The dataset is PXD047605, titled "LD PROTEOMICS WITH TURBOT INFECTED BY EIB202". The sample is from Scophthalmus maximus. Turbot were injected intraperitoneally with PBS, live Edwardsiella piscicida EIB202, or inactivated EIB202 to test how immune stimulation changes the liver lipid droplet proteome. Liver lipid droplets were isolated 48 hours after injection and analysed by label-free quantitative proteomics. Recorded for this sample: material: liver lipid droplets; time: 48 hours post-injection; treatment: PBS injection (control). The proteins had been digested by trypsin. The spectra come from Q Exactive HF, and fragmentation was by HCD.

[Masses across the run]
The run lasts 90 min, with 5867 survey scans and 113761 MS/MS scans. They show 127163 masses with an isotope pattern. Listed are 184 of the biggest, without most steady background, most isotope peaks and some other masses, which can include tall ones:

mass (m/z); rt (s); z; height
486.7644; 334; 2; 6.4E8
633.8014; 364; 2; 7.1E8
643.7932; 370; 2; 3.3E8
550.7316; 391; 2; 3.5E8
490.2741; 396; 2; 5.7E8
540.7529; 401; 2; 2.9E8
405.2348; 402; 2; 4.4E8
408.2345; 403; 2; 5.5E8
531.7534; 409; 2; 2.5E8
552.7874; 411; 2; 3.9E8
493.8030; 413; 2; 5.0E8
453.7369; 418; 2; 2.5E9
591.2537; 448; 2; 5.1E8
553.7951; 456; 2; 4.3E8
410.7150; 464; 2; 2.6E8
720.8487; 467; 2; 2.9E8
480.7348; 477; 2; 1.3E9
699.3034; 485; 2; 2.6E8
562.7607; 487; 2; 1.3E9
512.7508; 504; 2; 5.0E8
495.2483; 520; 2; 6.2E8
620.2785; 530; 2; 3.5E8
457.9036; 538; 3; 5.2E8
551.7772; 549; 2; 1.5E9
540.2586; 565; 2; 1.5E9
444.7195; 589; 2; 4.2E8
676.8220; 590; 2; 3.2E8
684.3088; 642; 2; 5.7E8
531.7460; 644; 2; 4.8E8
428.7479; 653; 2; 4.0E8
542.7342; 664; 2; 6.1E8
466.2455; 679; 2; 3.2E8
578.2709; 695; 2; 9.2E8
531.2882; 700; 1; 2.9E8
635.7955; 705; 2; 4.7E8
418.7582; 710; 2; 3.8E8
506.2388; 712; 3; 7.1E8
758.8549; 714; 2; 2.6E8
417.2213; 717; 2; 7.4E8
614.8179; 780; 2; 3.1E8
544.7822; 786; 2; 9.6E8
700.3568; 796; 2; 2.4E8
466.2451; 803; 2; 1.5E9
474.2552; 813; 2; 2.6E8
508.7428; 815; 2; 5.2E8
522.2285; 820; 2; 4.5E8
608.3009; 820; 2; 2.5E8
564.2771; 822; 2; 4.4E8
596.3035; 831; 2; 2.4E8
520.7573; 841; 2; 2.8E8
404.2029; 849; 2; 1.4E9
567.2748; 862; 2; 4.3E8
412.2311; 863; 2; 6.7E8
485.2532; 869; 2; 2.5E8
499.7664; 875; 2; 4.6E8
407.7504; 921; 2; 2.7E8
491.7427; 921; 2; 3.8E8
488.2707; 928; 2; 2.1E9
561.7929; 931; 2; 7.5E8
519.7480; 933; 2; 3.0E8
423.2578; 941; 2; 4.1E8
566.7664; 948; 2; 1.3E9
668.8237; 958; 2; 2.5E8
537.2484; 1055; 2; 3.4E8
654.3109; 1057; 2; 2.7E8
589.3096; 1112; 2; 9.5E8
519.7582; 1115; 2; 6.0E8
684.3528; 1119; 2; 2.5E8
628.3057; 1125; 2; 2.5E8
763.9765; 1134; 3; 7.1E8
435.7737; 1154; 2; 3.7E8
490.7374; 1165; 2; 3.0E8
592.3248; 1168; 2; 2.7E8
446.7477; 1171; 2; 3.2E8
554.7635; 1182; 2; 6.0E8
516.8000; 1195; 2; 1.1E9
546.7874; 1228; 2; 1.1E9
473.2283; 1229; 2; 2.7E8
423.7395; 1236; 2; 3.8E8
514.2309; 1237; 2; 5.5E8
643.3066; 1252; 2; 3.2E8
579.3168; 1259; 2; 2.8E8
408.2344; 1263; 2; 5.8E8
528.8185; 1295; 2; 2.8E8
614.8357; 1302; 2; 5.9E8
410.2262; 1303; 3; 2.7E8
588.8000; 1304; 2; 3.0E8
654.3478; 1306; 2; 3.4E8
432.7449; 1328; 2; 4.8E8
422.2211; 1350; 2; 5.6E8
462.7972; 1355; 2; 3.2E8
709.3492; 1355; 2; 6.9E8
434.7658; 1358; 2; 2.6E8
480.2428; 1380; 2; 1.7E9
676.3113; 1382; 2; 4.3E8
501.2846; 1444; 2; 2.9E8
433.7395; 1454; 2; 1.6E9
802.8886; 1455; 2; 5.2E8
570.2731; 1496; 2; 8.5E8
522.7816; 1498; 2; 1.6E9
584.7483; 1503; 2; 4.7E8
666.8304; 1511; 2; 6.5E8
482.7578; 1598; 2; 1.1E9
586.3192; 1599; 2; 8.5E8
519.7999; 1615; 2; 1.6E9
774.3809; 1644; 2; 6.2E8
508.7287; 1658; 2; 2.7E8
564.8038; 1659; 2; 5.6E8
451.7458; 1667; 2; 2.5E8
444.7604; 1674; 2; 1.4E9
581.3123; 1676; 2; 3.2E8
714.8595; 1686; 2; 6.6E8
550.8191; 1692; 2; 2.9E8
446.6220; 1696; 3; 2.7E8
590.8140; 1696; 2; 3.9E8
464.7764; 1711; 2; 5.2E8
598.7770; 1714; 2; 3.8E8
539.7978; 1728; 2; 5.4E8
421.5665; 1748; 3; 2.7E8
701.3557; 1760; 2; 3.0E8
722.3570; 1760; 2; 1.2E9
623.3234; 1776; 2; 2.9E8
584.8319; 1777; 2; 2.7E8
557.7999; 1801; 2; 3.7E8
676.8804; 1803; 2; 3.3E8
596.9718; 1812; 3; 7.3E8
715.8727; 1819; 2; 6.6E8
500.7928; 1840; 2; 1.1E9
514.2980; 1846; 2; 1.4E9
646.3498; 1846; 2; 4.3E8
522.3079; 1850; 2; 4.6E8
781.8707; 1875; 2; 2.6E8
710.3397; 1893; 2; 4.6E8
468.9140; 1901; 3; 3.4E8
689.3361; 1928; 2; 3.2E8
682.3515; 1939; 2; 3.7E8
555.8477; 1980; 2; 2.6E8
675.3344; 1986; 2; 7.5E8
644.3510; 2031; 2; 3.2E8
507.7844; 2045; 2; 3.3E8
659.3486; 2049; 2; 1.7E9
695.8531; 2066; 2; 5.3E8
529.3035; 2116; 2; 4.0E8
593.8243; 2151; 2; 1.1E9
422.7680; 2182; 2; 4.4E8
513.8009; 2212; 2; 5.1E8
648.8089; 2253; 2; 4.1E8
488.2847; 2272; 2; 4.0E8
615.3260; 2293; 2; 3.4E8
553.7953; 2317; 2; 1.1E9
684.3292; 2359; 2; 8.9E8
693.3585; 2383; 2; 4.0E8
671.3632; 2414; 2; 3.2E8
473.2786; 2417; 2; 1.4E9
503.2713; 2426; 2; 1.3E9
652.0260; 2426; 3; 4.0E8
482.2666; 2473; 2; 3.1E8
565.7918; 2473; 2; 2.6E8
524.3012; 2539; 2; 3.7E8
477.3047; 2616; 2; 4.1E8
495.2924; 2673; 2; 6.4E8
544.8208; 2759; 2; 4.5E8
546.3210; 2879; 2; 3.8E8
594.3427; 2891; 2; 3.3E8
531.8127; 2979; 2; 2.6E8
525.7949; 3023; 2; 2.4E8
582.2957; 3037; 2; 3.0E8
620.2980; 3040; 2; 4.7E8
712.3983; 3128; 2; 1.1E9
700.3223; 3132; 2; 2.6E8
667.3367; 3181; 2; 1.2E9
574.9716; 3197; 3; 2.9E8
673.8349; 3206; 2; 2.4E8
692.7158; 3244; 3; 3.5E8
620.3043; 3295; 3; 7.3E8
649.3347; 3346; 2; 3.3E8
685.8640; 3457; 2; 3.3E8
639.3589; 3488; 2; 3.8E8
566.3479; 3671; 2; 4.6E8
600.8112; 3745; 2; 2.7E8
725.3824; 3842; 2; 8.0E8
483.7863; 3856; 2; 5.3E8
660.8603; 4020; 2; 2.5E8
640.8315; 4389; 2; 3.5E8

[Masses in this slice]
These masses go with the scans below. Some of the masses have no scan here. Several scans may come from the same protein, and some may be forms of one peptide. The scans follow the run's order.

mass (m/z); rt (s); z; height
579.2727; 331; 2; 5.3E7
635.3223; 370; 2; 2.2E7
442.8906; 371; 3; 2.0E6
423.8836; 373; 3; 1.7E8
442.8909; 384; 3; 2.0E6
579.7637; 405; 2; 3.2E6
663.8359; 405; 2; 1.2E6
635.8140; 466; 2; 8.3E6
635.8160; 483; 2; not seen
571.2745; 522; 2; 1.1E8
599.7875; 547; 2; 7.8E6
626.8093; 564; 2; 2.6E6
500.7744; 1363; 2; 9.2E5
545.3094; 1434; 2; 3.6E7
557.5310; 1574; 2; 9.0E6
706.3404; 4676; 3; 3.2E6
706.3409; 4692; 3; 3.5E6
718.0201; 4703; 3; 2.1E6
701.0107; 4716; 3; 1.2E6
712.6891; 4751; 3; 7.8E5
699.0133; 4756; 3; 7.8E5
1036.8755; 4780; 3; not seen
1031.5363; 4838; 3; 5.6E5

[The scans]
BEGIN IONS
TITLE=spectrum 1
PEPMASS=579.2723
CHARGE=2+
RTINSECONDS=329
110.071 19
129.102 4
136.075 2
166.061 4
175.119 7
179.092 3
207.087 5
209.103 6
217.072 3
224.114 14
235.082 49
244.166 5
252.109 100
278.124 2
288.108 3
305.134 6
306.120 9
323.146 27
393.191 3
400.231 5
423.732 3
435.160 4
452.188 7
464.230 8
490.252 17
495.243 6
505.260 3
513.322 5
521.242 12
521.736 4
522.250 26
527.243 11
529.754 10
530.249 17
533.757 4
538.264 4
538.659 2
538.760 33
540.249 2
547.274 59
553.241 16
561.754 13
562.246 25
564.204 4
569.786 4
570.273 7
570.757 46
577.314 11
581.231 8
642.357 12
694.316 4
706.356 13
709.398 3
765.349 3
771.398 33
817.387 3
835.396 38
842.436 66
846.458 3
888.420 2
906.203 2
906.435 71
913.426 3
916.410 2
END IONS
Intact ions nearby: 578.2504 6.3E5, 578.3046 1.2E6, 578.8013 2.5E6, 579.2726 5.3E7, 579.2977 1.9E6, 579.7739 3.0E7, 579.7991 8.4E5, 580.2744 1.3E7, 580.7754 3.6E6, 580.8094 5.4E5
Marked peaks: 110.07 is immonium H | 175.12 is y1 | 209.10 is int(HA) | 224.11 is a2 | 235.08 is b2-NH3 | 252.11 is b2 | 305.13 is b3-H2O | 306.12 is b3-NH3 | 323.15 is b3 | 393.19 is y3 | 400.23 is y4-CH4SO | 435.16 is b4-NH3 | 452.19 is b4 | 464.23 is y4 | 490.25 is y9-CH4SO++ | 522.25 is y9++ | 547.27 is parent-CH4SO++ | 564.20 is b5-NH3 | 570.76 is parent-NH3++ | 577.31 is y5 | 581.23 is b5 | 642.36 is y6-CH4SO | 694.32 is b6 | 706.36 is y6 | 765.35 is b7 | 771.40 is y7-CH4SO | 817.39 is y7-H2O | 835.40 is y7 | 842.44 is y8-CH4SO | 888.42 is y8-H2O | 906.44 is y8
Candidates: {"NHAEELAAM(+15.99)R": "99%"}

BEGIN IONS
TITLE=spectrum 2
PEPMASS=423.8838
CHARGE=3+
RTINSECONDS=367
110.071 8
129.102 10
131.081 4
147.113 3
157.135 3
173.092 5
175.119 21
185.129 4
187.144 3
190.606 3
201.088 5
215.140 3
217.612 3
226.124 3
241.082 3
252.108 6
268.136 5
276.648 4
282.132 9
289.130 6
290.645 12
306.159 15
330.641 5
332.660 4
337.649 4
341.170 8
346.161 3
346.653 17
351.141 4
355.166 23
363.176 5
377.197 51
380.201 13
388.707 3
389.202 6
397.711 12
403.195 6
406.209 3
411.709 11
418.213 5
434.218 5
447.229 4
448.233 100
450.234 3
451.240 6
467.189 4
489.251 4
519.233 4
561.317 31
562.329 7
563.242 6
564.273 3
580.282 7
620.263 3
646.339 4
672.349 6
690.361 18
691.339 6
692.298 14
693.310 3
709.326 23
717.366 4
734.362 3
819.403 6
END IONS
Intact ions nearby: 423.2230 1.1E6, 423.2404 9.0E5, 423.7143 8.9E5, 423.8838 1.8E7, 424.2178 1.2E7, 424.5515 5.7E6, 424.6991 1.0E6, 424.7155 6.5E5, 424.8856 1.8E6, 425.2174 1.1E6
Marked peaks: 110.07 is immonium H | 157.14 is int(LA-CO) | 173.09 is int(AE-CO) | 175.12 is y1 | 185.13 is int(LA) | 190.61 is b3++ | 201.09 is int(AE) | 217.61 is b4-NH3++ | 226.12 is b4++ | 252.11 is int(NH) | 282.13 is b5-NH3++ | 289.13 is y2-NH3 | 290.65 is b5++ | 306.16 is y2 | 346.16 is b6-H2O++ | 346.65 is b6-NH3++ | 355.17 is b6++ | 363.18 is b3-NH3 | 377.20 is y3 | 380.20 is b3 | 403.20 is b7-NH3++ | 411.71 is b7++ | 434.22 is b4-NH3 | 447.23 is b8++ | 448.23 is y4 | 451.24 is b4 | 467.19 is int(HAEE) | 561.32 is y5 | 580.28 is b5 | 672.35 is y6-H2O | 690.36 is y6 | 692.30 is b6-NH3 | 709.33 is b6 | 819.40 is y7
Candidates: {"KNHAEELAAMR": "99%"}

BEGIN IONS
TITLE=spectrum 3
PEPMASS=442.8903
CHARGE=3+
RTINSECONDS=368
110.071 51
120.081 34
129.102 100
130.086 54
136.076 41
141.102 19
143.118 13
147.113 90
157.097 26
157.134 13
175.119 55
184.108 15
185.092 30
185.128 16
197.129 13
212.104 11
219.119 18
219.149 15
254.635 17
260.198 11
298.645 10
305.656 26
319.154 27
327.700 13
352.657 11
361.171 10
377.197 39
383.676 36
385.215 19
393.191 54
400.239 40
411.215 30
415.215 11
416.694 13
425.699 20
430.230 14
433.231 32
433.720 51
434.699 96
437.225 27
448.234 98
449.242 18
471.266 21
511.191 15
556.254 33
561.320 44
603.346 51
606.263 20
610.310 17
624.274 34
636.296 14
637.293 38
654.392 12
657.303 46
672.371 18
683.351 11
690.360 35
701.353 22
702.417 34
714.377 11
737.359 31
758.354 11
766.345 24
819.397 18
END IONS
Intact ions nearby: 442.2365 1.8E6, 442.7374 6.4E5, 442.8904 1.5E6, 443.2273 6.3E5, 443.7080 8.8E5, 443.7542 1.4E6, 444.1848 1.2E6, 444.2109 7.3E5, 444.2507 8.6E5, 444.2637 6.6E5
Against scan 2, the neutral mass is about 57.02 Da heavier. Recurring here: that scan's y1, y3, y4, y5, y6 and y7. Moved by the same mass, divided by the ion's charge: that scan's b3 to 437.23, b3++ to 219.12, b4++ to 254.64, b5++ to 319.15, b6 to 766.35.
Marked peaks: 110.07 is immonium H | 175.12 is y1 | 219.12 is b3++ | 254.64 is b4++ | 319.15 is b5++ | 377.20 is y3 | 383.68 is b6++ | 437.23 is b3 | 448.23 is y4 | 561.32 is y5 | 690.36 is y6 | 766.35 is b6 | 819.40 is y7
Candidates: {"KNH(+57.02)AEELAAMR": "70%", "other": "30%"}

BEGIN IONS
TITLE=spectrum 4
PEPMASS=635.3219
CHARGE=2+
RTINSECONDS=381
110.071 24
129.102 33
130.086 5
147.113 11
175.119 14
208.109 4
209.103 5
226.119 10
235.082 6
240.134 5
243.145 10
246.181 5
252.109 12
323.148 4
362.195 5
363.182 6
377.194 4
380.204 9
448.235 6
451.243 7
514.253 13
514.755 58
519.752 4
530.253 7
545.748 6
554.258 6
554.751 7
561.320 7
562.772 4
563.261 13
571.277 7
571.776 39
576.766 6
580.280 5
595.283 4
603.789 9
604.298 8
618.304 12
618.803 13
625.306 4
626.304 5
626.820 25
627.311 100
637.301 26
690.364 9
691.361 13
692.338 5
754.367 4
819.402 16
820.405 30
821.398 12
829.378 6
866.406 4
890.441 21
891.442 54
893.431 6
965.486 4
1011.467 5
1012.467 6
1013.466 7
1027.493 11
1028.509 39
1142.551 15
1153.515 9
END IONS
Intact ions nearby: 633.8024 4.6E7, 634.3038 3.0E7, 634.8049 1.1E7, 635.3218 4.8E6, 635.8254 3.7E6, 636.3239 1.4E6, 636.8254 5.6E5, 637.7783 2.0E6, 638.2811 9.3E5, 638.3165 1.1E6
The same neutral mass as scan 2, in a different charge state and at about the same time. The peaks in common include that scan's b4, b5, y1, y3, y4, y5, y6 and y7.
Marked peaks: 110.07 is immonium H | 175.12 is y1 | 226.12 is b2-NH3 | 243.15 is b2 | 323.15 is int(NHA) | 362.20 is b3-H2O | 363.18 is b3-NH3 | 377.19 is y3 | 380.20 is b3 | 448.24 is y4 | 451.24 is b4 | 514.25 is y9++ | 561.32 is y5 | 562.77 is y10-NH3++ | 563.26 is b5-NH3 | 571.28 is y10++ | 580.28 is b5 | 626.82 is parent-NH3++ | 690.36 is y6 | 819.40 is y7 | 890.44 is y8 | 893.43 is b8 | 1027.49 is y9
Candidates: {"KNHAEELAAMR": "99%"}

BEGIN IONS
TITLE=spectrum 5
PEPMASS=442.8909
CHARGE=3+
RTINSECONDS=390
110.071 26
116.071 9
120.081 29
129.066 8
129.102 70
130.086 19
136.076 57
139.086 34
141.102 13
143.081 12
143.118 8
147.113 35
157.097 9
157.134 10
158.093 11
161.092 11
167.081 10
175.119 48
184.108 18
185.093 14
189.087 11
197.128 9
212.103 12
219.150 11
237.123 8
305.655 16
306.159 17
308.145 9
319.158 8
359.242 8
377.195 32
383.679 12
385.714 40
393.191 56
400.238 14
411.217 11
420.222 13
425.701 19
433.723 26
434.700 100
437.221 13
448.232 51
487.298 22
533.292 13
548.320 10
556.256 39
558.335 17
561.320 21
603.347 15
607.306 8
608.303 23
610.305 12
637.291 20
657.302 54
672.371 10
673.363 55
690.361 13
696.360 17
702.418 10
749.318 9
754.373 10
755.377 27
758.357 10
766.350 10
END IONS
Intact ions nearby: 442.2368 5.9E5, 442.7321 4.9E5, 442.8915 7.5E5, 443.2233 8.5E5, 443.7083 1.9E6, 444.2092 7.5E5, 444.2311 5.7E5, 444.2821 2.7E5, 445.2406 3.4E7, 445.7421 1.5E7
Relative to scan 2, the neutral mass is about 57.02 Da heavier. Shared peaks include that scan's y1, y2, y3, y4, y5 and y6. Moved by the same mass, divided by the ion's charge: scan 2's b3 to 437.22, b5++ to 319.16, b6 to 766.35, b6++ to 383.68.
Marked peaks: 110.07 is immonium H | 158.09 is y1-NH3 | 175.12 is y1 | 306.16 is y2 | 319.16 is b5++ | 377.20 is y3 | 383.68 is b6++ | 437.22 is b3 | 448.23 is y4 | 561.32 is y5 | 690.36 is y6 | 749.32 is b6-NH3 | 766.35 is b6
Candidates: {"KNH(+57.02)AEELAAMR": "70%", "other": "30%"}

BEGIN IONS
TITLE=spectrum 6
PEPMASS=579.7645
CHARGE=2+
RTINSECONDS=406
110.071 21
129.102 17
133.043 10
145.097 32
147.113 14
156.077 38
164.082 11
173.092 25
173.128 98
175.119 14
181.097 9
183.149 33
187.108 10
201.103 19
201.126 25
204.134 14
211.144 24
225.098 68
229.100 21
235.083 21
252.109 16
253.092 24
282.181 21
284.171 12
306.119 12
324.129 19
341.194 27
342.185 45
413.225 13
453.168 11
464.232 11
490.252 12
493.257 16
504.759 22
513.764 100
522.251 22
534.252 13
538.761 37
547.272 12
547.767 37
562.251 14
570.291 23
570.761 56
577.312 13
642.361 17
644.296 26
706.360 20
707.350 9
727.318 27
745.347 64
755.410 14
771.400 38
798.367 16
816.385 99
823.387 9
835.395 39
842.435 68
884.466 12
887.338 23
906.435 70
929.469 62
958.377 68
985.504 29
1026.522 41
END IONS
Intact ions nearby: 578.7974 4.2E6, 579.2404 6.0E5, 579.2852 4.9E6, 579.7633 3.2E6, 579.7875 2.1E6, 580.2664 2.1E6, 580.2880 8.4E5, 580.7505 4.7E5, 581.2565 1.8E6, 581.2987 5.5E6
Relative to scan 1, this peptide measures about 0.98 Da heavier. Shared peaks include scan 1's y1, y4, y5, y6, y7, y8 and y9++. Moved by the same mass: that scan's b2 to 253.09, b3 to 324.13, b4 to 453.17.
Marked peaks: 110.07 is immonium H | 175.12 is y1 | 225.10 is a2 | 235.08 is b2-H2O | 253.09 is b2 | 306.12 is b3-H2O | 324.13 is b3 | 453.17 is b4 | 464.23 is y4 | 490.25 is y9-CH4SO++ | 522.25 is y9++ | 547.77 is parent-CH4SO++ | 570.76 is parent-H2O++ | 577.31 is y5 | 642.36 is y6-CH4SO | 706.36 is y6 | 771.40 is y7-CH4SO | 835.40 is y7 | 842.44 is y8-CH4SO | 906.44 is y8
Candidates: {"N(+0.98)HAEELAAM(+15.99)R": "99%"}

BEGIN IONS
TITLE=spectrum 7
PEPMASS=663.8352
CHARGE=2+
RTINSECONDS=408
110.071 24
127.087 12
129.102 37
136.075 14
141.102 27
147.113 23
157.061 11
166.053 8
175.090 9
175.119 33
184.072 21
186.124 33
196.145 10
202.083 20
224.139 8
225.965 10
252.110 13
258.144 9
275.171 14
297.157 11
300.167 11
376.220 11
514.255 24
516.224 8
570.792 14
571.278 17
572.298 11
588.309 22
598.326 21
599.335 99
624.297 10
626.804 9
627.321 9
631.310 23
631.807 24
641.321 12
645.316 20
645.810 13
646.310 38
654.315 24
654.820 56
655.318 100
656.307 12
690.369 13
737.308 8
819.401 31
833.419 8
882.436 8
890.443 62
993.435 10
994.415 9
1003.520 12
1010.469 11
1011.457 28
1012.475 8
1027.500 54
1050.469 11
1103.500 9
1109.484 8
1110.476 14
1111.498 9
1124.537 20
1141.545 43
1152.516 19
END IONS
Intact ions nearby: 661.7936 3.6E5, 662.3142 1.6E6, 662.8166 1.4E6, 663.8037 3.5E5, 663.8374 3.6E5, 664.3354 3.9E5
Marked peaks: 110.07 is immonium H | 175.12 is y1 | 186.12 is b1 | 252.11 is int(NH) | 300.17 is b2 | 514.26 is y9++ | 571.28 is y10++ | 655.32 is parent-NH3++ | 690.37 is y6 | 819.40 is y7 | 890.44 is y8 | 1010.47 is y9-NH3 | 1027.50 is y9 | 1141.55 is y10
Candidates: {"(+57.02)-KNHAEELAAMR": "50%", "K(+57.02)NHAEELAAMR": "40%"}
Localization is not certain.

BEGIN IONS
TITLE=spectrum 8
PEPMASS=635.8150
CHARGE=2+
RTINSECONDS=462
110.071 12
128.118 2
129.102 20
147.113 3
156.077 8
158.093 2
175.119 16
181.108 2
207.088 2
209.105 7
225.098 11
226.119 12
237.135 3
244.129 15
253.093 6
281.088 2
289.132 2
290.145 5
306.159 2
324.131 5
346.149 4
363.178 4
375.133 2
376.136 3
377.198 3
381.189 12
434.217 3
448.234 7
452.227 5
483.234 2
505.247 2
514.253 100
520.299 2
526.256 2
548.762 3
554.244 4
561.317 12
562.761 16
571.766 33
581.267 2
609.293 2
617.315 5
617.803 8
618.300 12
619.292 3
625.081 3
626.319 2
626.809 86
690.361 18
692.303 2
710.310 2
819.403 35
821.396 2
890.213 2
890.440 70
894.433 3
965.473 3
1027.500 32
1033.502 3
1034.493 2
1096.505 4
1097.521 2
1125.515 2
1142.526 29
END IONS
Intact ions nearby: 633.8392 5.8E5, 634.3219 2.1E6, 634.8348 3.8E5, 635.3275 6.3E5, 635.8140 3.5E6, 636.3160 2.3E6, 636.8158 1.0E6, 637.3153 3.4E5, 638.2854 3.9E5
Compared with scan 2, this peptide measures about 0.99 Da heavier. Recurring here: that scan's y1, y2, y3, y4, y5, y6 and y7. Shifted by that mass: that scan's b3 to 381.19, b4 to 452.23, b5 to 581.27, b6 to 710.31.
Marked peaks: 110.07 is immonium H | 158.09 is y1-NH3 | 175.12 is y1 | 181.11 is int(HA-CO) | 209.11 is int(HA) | 225.10 is int(N(+0.98)H-CO) | 226.12 is b2-H2O | 244.13 is b2 | 253.09 is int(N(+0.98)H) | 289.13 is y2-NH3 | 306.16 is y2 | 324.13 is int(N(+0.98)HA) | 363.18 is b3-H2O | 377.20 is y3 | 381.19 is b3 | 434.22 is b4-H2O | 448.23 is y4 | 452.23 is b4 | 483.23 is b9++ | 505.25 is y9-H2O++ | 514.25 is y9++ | 548.76 is b10++ | 561.32 is y5 | 562.76 is y10-H2O++ | 571.77 is y10++ | 581.27 is b5 | 626.81 is parent-H2O++ | 690.36 is y6 | 692.30 is b6-H2O | 710.31 is b6 | 819.40 is y7 | 890.44 is y8 | 894.43 is b8 | 965.47 is b9 | 1027.50 is y9 | 1096.51 is b10 | 1142.53 is y10
Candidates: {"KN(+0.98)HAEELAAMR": "99%"}

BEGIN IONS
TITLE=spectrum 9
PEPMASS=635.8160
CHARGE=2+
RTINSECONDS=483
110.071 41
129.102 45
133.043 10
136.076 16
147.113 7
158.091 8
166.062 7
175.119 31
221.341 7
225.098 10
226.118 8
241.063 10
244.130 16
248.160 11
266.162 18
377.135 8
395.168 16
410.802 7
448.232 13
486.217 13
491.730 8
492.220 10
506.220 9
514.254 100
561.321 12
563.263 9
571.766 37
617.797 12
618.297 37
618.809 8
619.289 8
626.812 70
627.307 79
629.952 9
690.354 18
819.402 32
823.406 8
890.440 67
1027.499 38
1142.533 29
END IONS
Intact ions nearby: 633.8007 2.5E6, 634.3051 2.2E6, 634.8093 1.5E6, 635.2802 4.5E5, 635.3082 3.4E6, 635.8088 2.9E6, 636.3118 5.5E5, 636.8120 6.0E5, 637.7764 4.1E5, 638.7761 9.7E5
Same precursor as scan 8 and at about the same time. Shared peaks include that scan's y5, y6, y7, y8, y9, y9++, y10 and y10++.
Marked peaks: 110.07 is immonium H | 158.09 is y1-NH3 | 175.12 is y1 | 226.12 is b2-H2O | 244.13 is b2 | 448.23 is y4 | 514.25 is y9++ | 561.32 is y5 | 563.26 is b5-H2O | 571.77 is y10++ | 626.81 is parent-H2O++ | 627.31 is parent-NH3++ | 690.35 is y6 | 819.40 is y7 | 823.41 is b7 | 890.44 is y8 | 1027.50 is y9 | 1142.53 is y10
Candidates: {"KN(+0.98)HAEELAAMR": "99%"}

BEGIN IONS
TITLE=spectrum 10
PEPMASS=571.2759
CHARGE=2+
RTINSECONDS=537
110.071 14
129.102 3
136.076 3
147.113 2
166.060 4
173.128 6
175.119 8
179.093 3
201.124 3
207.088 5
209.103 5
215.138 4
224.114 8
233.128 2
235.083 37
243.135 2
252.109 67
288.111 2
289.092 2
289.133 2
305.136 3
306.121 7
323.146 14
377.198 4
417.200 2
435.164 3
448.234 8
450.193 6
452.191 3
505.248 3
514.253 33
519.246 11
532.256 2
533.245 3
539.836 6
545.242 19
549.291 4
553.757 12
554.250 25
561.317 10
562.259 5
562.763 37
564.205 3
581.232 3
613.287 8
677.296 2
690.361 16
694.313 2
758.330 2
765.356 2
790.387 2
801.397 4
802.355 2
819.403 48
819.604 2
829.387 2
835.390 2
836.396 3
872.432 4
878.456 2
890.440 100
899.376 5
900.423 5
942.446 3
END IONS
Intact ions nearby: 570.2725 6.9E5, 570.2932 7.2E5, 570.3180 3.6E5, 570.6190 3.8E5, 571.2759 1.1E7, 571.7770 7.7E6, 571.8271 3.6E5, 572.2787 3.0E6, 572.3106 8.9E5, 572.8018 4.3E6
Against scan 1, the neutral mass is about 15.99 Da lighter. The peaks in common include scan 1's b2, b3, b4, b5, b6, b7 and y1. Moved by the same mass: that scan's y3 to 377.20, y4 to 448.23, y5 to 561.32, y6 to 690.36, y7 to 819.40.
Marked peaks: 110.07 is immonium H | 175.12 is y1 | 209.10 is int(HA) | 215.14 is int(EL-CO) | 224.11 is a2 | 235.08 is b2-NH3 | 243.14 is int(EL) | 252.11 is b2 | 289.13 is y2-NH3 | 305.14 is b3-H2O | 306.12 is b3-NH3 | 323.15 is b3 | 377.20 is y3 | 435.16 is b4-NH3 | 448.23 is y4 | 452.19 is b4 | 505.25 is y9-H2O++ | 514.25 is y9++ | 561.32 is y5 | 562.76 is parent-NH3++ | 564.21 is b5-NH3 | 581.23 is b5 | 677.30 is b6-NH3 | 690.36 is y6 | 694.31 is b6 | 765.36 is b7 | 801.40 is y7-H2O | 819.40 is y7 | 836.40 is b8 | 872.43 is y8-H2O | 890.44 is y8
Candidates: {"NHAEELAAMR": "99%"}

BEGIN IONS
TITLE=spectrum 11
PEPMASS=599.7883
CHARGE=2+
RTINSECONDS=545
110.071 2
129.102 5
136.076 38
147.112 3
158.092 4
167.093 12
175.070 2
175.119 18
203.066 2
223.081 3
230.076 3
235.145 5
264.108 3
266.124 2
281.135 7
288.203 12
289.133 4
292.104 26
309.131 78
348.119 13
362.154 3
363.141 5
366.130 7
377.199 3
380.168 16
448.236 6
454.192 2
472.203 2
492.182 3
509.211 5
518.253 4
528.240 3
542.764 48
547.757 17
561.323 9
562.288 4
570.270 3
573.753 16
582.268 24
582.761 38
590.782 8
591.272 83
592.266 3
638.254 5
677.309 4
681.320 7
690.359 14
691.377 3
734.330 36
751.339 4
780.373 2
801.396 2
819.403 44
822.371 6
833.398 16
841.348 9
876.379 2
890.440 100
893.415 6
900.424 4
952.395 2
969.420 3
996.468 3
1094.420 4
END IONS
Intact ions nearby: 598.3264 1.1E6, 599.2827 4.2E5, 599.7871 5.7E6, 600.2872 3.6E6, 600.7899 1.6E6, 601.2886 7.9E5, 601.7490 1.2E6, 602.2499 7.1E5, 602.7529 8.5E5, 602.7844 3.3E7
Compared with scan 10, this peptide measures about 57.02 Da heavier. Recurring here: that scan's y1, y3, y4, y5, y6, y7 and y8. Moved by the same mass: that scan's b2 to 309.13, b3 to 380.17, b4 to 509.21, b5 to 638.25, b6 to 751.34.
Marked peaks: 110.07 is immonium H | 158.09 is y1-NH3 | 175.12 is y1 | 266.12 is int(H(+57.02)A) | 281.14 is a2 | 289.13 is y2-NH3 | 292.10 is b2-NH3 | 309.13 is b2 | 362.15 is b3-H2O | 363.14 is b3-NH3 | 377.20 is y3 | 380.17 is b3 | 448.24 is y4 | 492.18 is b4-NH3 | 509.21 is b4 | 542.76 is y9++ | 561.32 is y5 | 590.78 is parent-H2O++ | 591.27 is parent-NH3++ | 638.25 is b5 | 690.36 is y6 | 751.34 is b6 | 801.40 is y7-H2O | 819.40 is y7 | 822.37 is b7 | 876.38 is b8-NH3 | 890.44 is y8 | 893.42 is b8
Candidates: {"NH(+57.02)AEELAAMR": "75%", "other": "25%"}

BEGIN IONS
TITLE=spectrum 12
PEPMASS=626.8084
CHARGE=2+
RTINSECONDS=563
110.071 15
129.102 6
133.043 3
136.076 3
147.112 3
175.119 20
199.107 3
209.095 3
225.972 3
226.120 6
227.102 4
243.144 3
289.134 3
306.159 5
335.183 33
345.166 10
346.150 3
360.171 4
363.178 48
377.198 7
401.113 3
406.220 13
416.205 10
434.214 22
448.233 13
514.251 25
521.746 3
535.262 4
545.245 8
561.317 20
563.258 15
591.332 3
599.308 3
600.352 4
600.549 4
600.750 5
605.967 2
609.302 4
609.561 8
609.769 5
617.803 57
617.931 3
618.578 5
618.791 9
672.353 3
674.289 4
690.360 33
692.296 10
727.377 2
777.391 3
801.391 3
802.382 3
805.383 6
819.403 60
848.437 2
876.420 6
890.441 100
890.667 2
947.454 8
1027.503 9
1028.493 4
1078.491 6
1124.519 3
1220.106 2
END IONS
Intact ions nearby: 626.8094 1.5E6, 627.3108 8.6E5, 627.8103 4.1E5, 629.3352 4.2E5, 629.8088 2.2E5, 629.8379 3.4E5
Relative to scan 4, the neutral mass is about 17.03 Da lighter. Shared peaks include scan 4's y3, y4, y5, y6, y7, y8, y9 and y9++. Shifted by that mass: that scan's b2 to 226.12, b3 to 363.18, b4 to 434.21, b5 to 563.26, b8 to 876.42.
Marked peaks: 110.07 is immonium H | 175.12 is y1 | 209.10 is b2-NH3 | 226.12 is b2 | 289.13 is y2-NH3 | 306.16 is y2 | 335.18 is a3 | 345.17 is b3-H2O | 346.15 is b3-NH3 | 360.17 is y3-NH3 | 363.18 is b3 | 377.20 is y3 | 406.22 is a4 | 416.21 is b4-H2O | 434.21 is b4 | 448.23 is y4 | 514.25 is y9++ | 535.26 is a5 | 545.25 is b5-H2O | 561.32 is y5 | 563.26 is b5 | 617.80 is parent-H2O++ | 672.35 is y6-H2O | 674.29 is b6-H2O | 690.36 is y6 | 692.30 is b6 | 777.39 is a7 | 801.39 is y7-H2O | 802.38 is y7-NH3 | 805.38 is b7 | 819.40 is y7 | 876.42 is b8 | 890.44 is y8 | 947.45 is b9 | 1027.50 is y9 | 1078.49 is b10 | 1124.52 is y10
Candidates: {"KN(-17.03)HAEELAAMR": "75%", "other": "25%"}

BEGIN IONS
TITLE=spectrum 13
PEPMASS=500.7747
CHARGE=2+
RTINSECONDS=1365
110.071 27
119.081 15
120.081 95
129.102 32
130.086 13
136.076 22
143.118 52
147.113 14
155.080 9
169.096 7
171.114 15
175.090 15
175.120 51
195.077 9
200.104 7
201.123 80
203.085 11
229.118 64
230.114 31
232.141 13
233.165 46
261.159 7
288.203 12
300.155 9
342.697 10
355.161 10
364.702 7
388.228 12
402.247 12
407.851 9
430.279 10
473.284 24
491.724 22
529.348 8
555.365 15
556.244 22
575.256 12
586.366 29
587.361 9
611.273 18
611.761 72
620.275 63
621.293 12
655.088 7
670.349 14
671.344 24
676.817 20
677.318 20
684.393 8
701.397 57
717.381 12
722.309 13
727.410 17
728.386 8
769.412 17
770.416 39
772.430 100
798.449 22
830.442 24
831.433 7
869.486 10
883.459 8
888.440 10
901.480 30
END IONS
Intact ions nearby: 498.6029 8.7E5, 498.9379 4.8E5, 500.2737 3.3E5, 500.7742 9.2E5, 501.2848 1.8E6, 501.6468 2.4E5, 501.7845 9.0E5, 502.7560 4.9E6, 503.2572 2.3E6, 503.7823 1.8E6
Marked peaks: 175.12 is y1 | 201.12 is a2 | 229.12 is b2 | 288.20 is y2 | 300.16 is b3 | 402.25 is y3 | 473.28 is y4 | 586.37 is y5 | 701.40 is y6 | 772.43 is y7 | 883.46 is y8-H2O | 901.48 is y8
Candidates: {"VEADIANLR": "99%"}

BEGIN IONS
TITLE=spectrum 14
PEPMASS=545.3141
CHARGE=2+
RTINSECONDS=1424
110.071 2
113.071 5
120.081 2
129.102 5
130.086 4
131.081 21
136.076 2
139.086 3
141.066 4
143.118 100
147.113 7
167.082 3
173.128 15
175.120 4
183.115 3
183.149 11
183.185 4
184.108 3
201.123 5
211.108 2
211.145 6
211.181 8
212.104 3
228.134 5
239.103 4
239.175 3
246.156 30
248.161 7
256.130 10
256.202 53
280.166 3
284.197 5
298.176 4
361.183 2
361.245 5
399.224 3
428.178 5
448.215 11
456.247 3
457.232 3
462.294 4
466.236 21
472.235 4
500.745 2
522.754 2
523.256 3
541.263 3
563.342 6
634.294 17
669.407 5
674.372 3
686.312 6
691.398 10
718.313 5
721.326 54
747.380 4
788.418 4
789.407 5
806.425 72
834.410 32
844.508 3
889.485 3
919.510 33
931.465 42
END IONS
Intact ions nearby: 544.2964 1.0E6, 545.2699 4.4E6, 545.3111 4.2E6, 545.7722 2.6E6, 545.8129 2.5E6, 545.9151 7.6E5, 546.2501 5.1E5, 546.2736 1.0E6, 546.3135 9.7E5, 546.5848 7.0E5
Marked peaks: 129.10 is y1-H2O | 130.09 is y1-NH3 | 143.12 is a1 | 147.11 is y1 | 248.16 is y2 | 256.20 is a2 | 284.20 is b2 | 361.25 is y3 | 399.22 is b3 | 462.29 is y4 | 563.34 is y5 | 674.37 is y6-NH3 | 691.40 is y6 | 788.42 is y7-H2O | 806.43 is y7 | 919.51 is y8
Candidates: {"(+57.02)-LLDQTTLTK": "80%", "other": "20%"}

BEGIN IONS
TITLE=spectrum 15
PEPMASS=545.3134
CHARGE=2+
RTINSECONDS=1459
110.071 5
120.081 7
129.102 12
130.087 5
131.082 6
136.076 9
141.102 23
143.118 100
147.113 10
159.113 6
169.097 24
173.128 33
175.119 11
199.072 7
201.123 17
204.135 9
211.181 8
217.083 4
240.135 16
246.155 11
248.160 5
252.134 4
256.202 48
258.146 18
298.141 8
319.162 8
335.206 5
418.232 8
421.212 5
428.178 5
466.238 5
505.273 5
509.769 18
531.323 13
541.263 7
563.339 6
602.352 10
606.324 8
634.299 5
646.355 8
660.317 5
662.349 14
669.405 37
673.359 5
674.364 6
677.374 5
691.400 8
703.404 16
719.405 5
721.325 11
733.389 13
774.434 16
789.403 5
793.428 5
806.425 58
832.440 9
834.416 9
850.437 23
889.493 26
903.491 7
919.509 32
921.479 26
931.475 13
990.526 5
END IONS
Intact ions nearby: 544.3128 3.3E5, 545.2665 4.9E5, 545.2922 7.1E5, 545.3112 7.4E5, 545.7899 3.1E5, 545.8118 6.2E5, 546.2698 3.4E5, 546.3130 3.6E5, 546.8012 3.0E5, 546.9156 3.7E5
Marked peaks: 129.10 is y1-H2O | 130.09 is y1-NH3 | 143.12 is a1 | 147.11 is y1 | 248.16 is y2 | 256.20 is a2 | 563.34 is y5 | 691.40 is y6 | 789.40 is y7-NH3 | 806.43 is y7 | 919.51 is y8
Candidates: {"(+57.02)-LLDQTTLTK": "85%", "other": "15%"}

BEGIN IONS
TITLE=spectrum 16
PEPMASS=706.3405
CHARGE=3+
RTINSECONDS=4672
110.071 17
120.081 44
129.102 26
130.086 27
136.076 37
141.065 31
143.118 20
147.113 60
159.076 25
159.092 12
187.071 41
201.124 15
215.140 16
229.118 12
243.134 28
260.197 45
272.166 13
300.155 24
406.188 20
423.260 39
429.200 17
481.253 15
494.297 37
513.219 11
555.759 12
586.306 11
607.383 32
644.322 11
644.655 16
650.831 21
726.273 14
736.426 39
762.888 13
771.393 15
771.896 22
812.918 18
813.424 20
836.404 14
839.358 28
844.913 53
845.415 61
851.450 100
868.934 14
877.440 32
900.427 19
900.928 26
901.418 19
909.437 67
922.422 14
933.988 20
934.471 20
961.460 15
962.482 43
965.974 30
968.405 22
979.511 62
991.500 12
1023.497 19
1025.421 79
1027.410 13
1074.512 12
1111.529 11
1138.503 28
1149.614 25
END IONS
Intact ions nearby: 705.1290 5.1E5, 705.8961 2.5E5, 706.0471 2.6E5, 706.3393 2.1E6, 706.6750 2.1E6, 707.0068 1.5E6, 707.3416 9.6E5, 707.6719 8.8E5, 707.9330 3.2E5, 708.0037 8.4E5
Marked peaks: 129.10 is y1-H2O | 130.09 is y1-NH3 | 136.08 is immonium Y | 147.11 is y1 | 159.08 is a2 | 187.07 is b2 | 201.12 is int(DL-CO) | 215.14 is int(LE-CO) | 229.12 is int(DL) | 243.13 is int(LE) | 260.20 is y2 | 300.16 is b3 | 423.26 is y3 | 429.20 is b4 | 481.25 is y8-H2O++ | 494.30 is y4 | 607.38 is y5 | 644.32 is y16+++ | 644.66 is y16+++ isotope | 650.83 is y11++ | 736.43 is y6 | 762.89 is y13-NH3++ | 771.39 is y13++ | 771.90 is y13++ isotope | 812.92 is y14-CH4SO++ | 813.42 is y14-CH4SO++ isotope | 836.40 is y14-NH3++ | 844.91 is y14++ | 845.42 is y14++ isotope | 851.45 is y7 | 877.44 is y15-CH4SO++ | 900.43 is y15-H2O++ | 900.93 is y15-NH3++ | 909.44 is y15++ | 962.48 is y8-NH3 | 965.97 is y16++ | 968.41 is b8 | 979.51 is y8 | 1023.50 is y17++ | 1025.42 is b9 | 1074.51 is b10-CH4SO | 1138.50 is b10 | 1149.61 is y10
Candidates: {"ADLEM(+15.99)QIEGLQDELAYLK with a sodium ion in place of a proton (+21.982 Da); the site is not settled": "90%"}

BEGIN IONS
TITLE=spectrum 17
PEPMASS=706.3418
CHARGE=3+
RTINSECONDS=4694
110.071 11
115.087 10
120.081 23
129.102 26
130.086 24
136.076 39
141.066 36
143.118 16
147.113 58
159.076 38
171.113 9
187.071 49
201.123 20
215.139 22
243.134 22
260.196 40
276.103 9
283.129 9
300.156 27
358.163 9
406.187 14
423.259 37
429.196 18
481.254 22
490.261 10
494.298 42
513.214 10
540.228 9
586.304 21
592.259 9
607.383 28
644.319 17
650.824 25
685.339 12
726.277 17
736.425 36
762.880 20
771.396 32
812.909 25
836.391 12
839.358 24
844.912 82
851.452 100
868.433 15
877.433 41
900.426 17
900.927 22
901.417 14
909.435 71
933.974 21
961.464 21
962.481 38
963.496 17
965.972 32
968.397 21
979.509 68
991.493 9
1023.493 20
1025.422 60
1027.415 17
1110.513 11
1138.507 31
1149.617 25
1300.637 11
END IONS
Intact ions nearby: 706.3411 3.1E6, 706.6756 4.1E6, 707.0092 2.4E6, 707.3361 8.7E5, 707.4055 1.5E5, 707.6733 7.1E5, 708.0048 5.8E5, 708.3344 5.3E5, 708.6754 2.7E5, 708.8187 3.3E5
Same precursor as scan 16 and at about the same time. Recurring here: that scan's y10, y11++, y13++, y14++, y15++, y16++, y16+++ and y17++.
Marked peaks: 129.10 is y1-H2O | 130.09 is y1-NH3 | 136.08 is immonium Y | 143.12 is int(GL-CO) | 147.11 is y1 | 159.08 is a2 | 171.11 is int(GL) | 187.07 is b2 | 215.14 is int(LE-CO) | 243.13 is int(LE) | 260.20 is y2 | 276.10 is int(M(+15.99)Q) | 300.16 is b3 | 358.16 is int(DLE) | 423.26 is y3 | 429.20 is b4 | 481.25 is y8-H2O++ | 490.26 is y8++ | 494.30 is y4 | 607.38 is y5 | 644.32 is y16+++ | 650.82 is y11++ | 736.43 is y6 | 762.88 is y13-NH3++ | 771.40 is y13++ | 812.91 is y14-CH4SO++ | 844.91 is y14++ | 851.45 is y7 | 877.43 is y15-CH4SO++ | 900.43 is y15-H2O++ | 900.93 is y15-NH3++ | 909.44 is y15++ | 933.97 is y16-CH4SO++ | 962.48 is y8-NH3 | 965.97 is y16++ | 968.40 is b8 | 979.51 is y8 | 991.49 is y17-CH4SO++ | 1023.49 is y17++ | 1025.42 is b9 | 1110.51 is a10 | 1138.51 is b10 | 1149.62 is y10 | 1300.64 is y11
Candidates: {"ADLEM(+15.99)QIEGLQDELAYLK, carrying a sodium ion in place of a proton (+21.982 Da) at an undetermined site": "90%"}

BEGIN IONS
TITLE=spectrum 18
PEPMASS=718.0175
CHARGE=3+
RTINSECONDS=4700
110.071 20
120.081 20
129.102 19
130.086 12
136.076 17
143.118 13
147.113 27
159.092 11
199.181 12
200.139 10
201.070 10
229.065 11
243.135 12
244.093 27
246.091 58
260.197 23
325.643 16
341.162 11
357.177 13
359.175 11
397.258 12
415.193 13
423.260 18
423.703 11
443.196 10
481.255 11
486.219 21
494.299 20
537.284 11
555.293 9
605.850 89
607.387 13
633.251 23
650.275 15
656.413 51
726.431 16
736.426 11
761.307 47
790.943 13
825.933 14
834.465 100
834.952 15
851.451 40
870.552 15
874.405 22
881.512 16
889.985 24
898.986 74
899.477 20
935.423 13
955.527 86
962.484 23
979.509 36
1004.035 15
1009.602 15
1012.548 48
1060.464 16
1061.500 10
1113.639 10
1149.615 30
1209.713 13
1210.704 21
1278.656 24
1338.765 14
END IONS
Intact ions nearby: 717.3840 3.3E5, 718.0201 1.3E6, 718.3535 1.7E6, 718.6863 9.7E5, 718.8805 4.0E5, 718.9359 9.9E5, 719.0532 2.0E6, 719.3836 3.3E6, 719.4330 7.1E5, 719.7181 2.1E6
Relative to scan 17, this peptide measures about 35.03 Da heavier. The peaks in common include scan 17's y2, y3, y4, y5, y6, y7, y8 and y10. Moved by the same mass: that scan's b9 to 1060.46.
Marked peaks: 129.10 is y1-H2O | 130.09 is y1-NH3 | 136.08 is immonium Y | 147.11 is y1 | 244.09 is b2 | 260.20 is y2 | 357.18 is b3 | 423.26 is y3 | 481.26 is y8-H2O++ | 486.22 is b4 | 494.30 is y4 | 607.39 is y5 | 633.25 is b5 | 736.43 is y6 | 761.31 is b6 | 851.45 is y7 | 874.41 is b7 | 962.48 is y8-NH3 | 979.51 is y8 | 1060.46 is b9 | 1149.62 is y10 | 1278.66 is y11
Candidates: {"(+57.02)-ADLEM(+15.99)QIEGLQDELAYLK": "70%", "other": "30%"}

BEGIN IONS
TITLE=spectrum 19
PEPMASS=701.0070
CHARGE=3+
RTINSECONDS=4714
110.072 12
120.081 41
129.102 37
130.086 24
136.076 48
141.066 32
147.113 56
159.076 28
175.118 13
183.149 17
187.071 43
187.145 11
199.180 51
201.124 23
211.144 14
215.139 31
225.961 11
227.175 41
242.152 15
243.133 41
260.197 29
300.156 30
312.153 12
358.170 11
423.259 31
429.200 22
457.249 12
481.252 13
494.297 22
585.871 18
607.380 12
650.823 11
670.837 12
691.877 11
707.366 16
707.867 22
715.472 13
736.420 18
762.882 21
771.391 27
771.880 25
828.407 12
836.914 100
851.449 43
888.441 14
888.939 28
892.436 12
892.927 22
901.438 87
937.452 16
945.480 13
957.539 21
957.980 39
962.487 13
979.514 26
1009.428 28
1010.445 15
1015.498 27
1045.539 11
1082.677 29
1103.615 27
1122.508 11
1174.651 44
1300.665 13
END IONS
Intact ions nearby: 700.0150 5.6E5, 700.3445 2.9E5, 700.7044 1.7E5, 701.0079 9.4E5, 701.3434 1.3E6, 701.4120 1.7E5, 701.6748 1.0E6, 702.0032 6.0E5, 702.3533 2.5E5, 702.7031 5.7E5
Against scan 16, the neutral mass is about 16.00 Da lighter. The peaks in common include scan 16's y3, y4, y5, y6, y7, y8, y11++ and y13++. Shifted by that mass, divided by the ion's charge: that scan's b9 to 1009.43, b10 to 1122.51, y14++ to 836.91, y15++ to 901.44, y16++ to 957.98.
Marked peaks: 129.10 is y1-H2O | 130.09 is y1-NH3 | 136.08 is immonium Y | 147.11 is y1 | 159.08 is a2 | 187.07 is b2 | 215.14 is int(LE-CO) | 242.15 is int(QI) | 243.13 is int(LE) | 260.20 is y2 | 300.16 is b3 | 423.26 is y3 | 429.20 is b4 | 481.25 is y8-H2O++ | 494.30 is y4 | 607.38 is y5 | 650.82 is y11++ | 707.37 is y12++ | 707.87 is y12++ isotope | 736.42 is y6 | 762.88 is y13-NH3++ | 771.39 is y13++ | 828.41 is y14-NH3++ | 836.91 is y14++ | 851.45 is y7 | 892.44 is y15-H2O++ | 892.93 is y15-NH3++ | 901.44 is y15++ | 957.98 is y16++ | 962.49 is y8-NH3 | 979.51 is y8 | 1009.43 is b9 | 1015.50 is y17++ | 1122.51 is b10
Candidates: {"ADLEMQIEGLQDELAYLK and a sodium ion in place of a proton (+21.982 Da), position not fixed by the fragments": "90%"}

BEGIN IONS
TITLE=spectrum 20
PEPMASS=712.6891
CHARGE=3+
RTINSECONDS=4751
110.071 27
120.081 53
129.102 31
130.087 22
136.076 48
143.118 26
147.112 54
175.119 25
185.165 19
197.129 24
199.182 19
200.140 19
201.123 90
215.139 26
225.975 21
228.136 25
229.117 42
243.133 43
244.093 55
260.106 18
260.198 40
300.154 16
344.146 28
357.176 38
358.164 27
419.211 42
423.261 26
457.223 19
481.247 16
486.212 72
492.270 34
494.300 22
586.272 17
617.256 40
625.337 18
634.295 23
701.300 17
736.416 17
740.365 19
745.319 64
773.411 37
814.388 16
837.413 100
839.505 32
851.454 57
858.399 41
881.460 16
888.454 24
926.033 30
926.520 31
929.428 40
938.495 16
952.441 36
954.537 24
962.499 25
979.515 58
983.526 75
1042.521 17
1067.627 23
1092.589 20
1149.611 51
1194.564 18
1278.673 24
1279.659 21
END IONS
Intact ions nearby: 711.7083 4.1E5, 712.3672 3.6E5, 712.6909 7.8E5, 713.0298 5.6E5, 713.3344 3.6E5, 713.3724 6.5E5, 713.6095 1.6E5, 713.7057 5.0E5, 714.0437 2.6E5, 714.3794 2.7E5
Compared with scan 19, the neutral mass is about 35.05 Da heavier. The peaks in common include scan 19's y1, y2, y3, y4, y6, y7 and y8.
Marked peaks: 129.10 is y1-H2O | 130.09 is y1-NH3 | 136.08 is immonium Y | 147.11 is y1 | 244.09 is b2 | 260.20 is y2 | 300.15 is int(IEG) | 357.18 is b3 | 423.26 is y3 | 481.25 is y8-H2O++ | 486.21 is b4 | 494.30 is y4 | 617.26 is b5 | 736.42 is y6 | 745.32 is b6 | 851.45 is y7 | 858.40 is b7 | 962.50 is y8-NH3 | 979.52 is y8 | 1092.59 is y9 | 1149.61 is y10 | 1278.67 is y11
Candidates: {"(+57.02)-ADLEMQIEGLQDELAYLK": "75%", "other": "25%"}

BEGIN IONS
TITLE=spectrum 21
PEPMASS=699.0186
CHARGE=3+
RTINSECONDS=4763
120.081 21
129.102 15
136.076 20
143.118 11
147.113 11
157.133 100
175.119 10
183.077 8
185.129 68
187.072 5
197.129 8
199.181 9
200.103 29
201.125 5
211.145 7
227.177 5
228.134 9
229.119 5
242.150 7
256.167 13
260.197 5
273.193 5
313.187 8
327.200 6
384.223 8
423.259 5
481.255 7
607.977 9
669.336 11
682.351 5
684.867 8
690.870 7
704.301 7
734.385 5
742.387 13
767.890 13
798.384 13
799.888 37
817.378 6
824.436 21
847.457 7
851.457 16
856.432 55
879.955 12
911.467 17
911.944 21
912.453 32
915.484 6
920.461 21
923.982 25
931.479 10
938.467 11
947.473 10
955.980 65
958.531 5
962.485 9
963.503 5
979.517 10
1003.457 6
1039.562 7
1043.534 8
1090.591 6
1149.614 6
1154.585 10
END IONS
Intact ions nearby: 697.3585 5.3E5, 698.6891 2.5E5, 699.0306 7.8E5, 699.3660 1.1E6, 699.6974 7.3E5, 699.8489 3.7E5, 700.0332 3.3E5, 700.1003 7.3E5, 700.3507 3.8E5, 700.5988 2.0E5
Against scan 16, this peptide measures about 21.97 Da lighter. Recurring here: that scan's b2, y1, y2, y3, y7, y8 and y10. Moved by the same mass: scan 16's b9 to 1003.46.
Marked peaks: 129.10 is y1-H2O | 136.08 is immonium Y | 147.11 is y1 | 187.07 is b2 | 260.20 is y2 | 423.26 is y3 | 481.26 is y8-H2O++ | 704.30 is b6 | 817.38 is b7 | 851.46 is y7 | 962.49 is y8-NH3 | 979.52 is y8 | 1003.46 is b9 | 1149.61 is y10
Candidates: {"ADLEM(+15.99)QIEGLQDELAYLK": "90%"}
Likely co-fragmented peptide: ALAQLDDTLDKLESM(+15.99)FLR, 3+, precursor 699.03. Ions: 175.12 is y1 | 185.13 is b2 | 256.17 is b3 | 384.22 is b4 | 669.34 is y5 | 798.38 is y6 | 911.47 is y7 | 1039.56 is y8 | 1154.59 is y9

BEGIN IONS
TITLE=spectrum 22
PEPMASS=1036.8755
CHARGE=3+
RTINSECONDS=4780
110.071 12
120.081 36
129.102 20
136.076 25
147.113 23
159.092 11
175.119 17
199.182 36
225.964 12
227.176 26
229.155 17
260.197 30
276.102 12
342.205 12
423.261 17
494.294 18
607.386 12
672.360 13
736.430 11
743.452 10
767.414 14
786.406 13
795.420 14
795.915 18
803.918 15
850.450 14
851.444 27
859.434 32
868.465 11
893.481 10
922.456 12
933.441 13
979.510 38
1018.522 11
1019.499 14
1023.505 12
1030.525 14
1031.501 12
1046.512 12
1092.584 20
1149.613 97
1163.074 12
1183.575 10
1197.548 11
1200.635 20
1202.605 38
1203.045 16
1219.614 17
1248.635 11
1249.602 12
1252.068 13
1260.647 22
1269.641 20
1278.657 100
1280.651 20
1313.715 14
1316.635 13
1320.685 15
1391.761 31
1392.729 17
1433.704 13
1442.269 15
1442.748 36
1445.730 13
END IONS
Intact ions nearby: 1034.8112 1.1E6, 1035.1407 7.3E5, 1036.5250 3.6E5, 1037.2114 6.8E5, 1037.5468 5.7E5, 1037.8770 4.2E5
Compared with scan 21, the neutral mass is about 1013.57 Da heavier. Shared peaks include that scan's y1, y2, y3, y7, y8 and y10. Moved by the same mass: that scan's b2 to 1200.64 (b11 here).
Marked peaks: 129.10 is y1-H2O | 136.08 is immonium Y | 147.11 is y1 | 199.18 is a2 | 227.18 is b2 | 260.20 is y2 | 276.10 is int(M(+15.99)Q) | 342.21 is b3 | 423.26 is y3 | 494.29 is y4 | 607.39 is y5 | 672.36 is b6 | 736.43 is y6 | 786.41 is b14-H2O++ | 795.42 is b14++ | 795.92 is b14++ isotope | 851.44 is y7 | 859.43 is b15++ | 868.47 is b8-H2O | 979.51 is y8 | 1092.58 is y9 | 1149.61 is y10 | 1200.64 is b11 | 1260.65 is y11-H2O | 1269.64 is y22++ | 1278.66 is y11 | 1313.72 is b12 | 1391.76 is y12 | 1442.75 is b13
Candidates: {"LLDQTTLTKADLEM(+15.99)QIEGLQDELAYLK": "99%"}

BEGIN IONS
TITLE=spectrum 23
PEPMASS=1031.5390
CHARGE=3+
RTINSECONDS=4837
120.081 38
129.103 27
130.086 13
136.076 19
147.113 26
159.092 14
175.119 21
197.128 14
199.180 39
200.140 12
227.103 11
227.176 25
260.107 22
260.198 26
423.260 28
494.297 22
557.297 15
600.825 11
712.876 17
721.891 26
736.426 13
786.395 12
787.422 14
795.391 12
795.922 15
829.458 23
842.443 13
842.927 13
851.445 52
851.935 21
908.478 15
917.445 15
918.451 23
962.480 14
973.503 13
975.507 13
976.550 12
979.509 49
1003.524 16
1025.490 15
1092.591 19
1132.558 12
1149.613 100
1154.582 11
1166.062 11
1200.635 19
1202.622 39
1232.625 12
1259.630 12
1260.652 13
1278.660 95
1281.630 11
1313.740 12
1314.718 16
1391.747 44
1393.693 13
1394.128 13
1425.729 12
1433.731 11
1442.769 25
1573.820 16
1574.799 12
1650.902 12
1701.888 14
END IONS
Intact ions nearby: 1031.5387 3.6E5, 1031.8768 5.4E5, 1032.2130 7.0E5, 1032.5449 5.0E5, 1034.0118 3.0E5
Compared with scan 22, the neutral mass is about 16.01 Da lighter. The peaks in common include scan 22's y4, y6, y7, y8, y9, y10, y11 and y12. Shifted by that mass, divided by the ion's charge: that scan's b14++ to 787.42.
Marked peaks: 129.10 is y1-H2O | 130.09 is y1-NH3 | 136.08 is immonium Y | 147.11 is y1 | 199.18 is a2 | 200.14 is int(KA) | 227.18 is b2 | 260.11 is int(MQ) | 260.20 is y2 | 423.26 is y3 | 494.30 is y4 | 600.83 is b11++ | 712.88 is b13-H2O++ | 721.89 is b13++ | 736.43 is y6 | 787.42 is b14++ | 842.44 is b15-H2O++ | 842.93 is b15-NH3++ | 851.45 is y7 | 962.48 is y8-NH3 | 979.51 is y8 | 1092.59 is y9 | 1149.61 is y10 | 1154.58 is y20++ | 1200.64 is b11 | 1202.62 is y21-NH3++ | 1260.65 is y11-H2O | 1278.66 is y11 | 1313.74 is b12 | 1391.75 is y12 | 1425.73 is b13-NH3 | 1433.73 is y25++ | 1442.77 is b13 | 1573.82 is b14 | 1701.89 is b15
Candidates: {"LLDQTTLTKADLEMQIEGLQDELAYLK": "99%"}

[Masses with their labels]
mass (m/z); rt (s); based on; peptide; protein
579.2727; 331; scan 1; NHAEELAAM(+15.99)R; krt94 (or a close relative)
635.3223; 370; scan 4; KNHAEELAAMR; krt94 (or a close relative)
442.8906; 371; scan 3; KNH(+57.02)AEELAAMR (uncertain); krt94 (or a close relative), if the peptide is right
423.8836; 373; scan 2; KNHAEELAAMR; krt94 (or a close relative)
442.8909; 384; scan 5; KNH(+57.02)AEELAAMR (uncertain); krt94 (or a close relative), if the peptide is right
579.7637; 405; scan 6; N(+0.98)HAEELAAM(+15.99)R; krt94 (or a close relative)
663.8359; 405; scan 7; (+57.02)-KNHAEELAAMR (site uncertain); krt94 (or a close relative)
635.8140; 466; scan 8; KN(+0.98)HAEELAAMR; krt94 (or a close relative)
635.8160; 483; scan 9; KN(+0.98)HAEELAAMR; krt94 (or a close relative)
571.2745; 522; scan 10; NHAEELAAMR; krt94 (or a close relative)
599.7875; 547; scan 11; NH(+57.02)AEELAAMR (uncertain); krt94 (or a close relative), if the peptide is right
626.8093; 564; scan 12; KN(-17.03)HAEELAAMR (uncertain); krt94 (or a close relative), if the peptide is right
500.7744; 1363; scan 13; VEADIANLR; krt94 (or a close relative)
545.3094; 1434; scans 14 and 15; (+57.02)-LLDQTTLTK; krt94 (or a close relative)
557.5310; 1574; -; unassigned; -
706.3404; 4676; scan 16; ADLEM(+15.99)QIEGLQDELAYLK plus a sodium ion in place of a proton (+21.982 Da), site not determined; krt94 (or a close relative)
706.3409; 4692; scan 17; ADLEM(+15.99)QIEGLQDELAYLK, carrying a sodium ion in place of a proton (+21.982 Da) at an undetermined site; krt94 (or a close relative)
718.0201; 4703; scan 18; (+57.02)-ADLEM(+15.99)QIEGLQDELAYLK (uncertain); krt94 (or a close relative), if the peptide is right
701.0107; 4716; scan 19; ADLEMQIEGLQDELAYLK plus a sodium ion in place of a proton (+21.982 Da), site not determined; krt94 (or a close relative)
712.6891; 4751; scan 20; (+57.02)-ADLEMQIEGLQDELAYLK (uncertain); krt94 (or a close relative), if the peptide is right
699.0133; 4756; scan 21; ADLEM(+15.99)QIEGLQDELAYLK; krt94 (or a close relative)
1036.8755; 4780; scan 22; LLDQTTLTKADLEM(+15.99)QIEGLQDELAYLK; krt94 (or a close relative)
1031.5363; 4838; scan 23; LLDQTTLTKADLEMQIEGLQDELAYLK; krt94 (or a close relative)

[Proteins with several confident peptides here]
- Scans 1, 2, 4, 6, 7, 8, 9, 10, 13, 15, 16, 17, 19, 21, 22 and 23: 6 peptides of Keratin 93 (krt94, A0A6A4SY98). These scans cover residues 179-187 and 189-226 of its 410 residues. Scans 3, 5, 11, 12, 14, 18 and 20 may belong here too.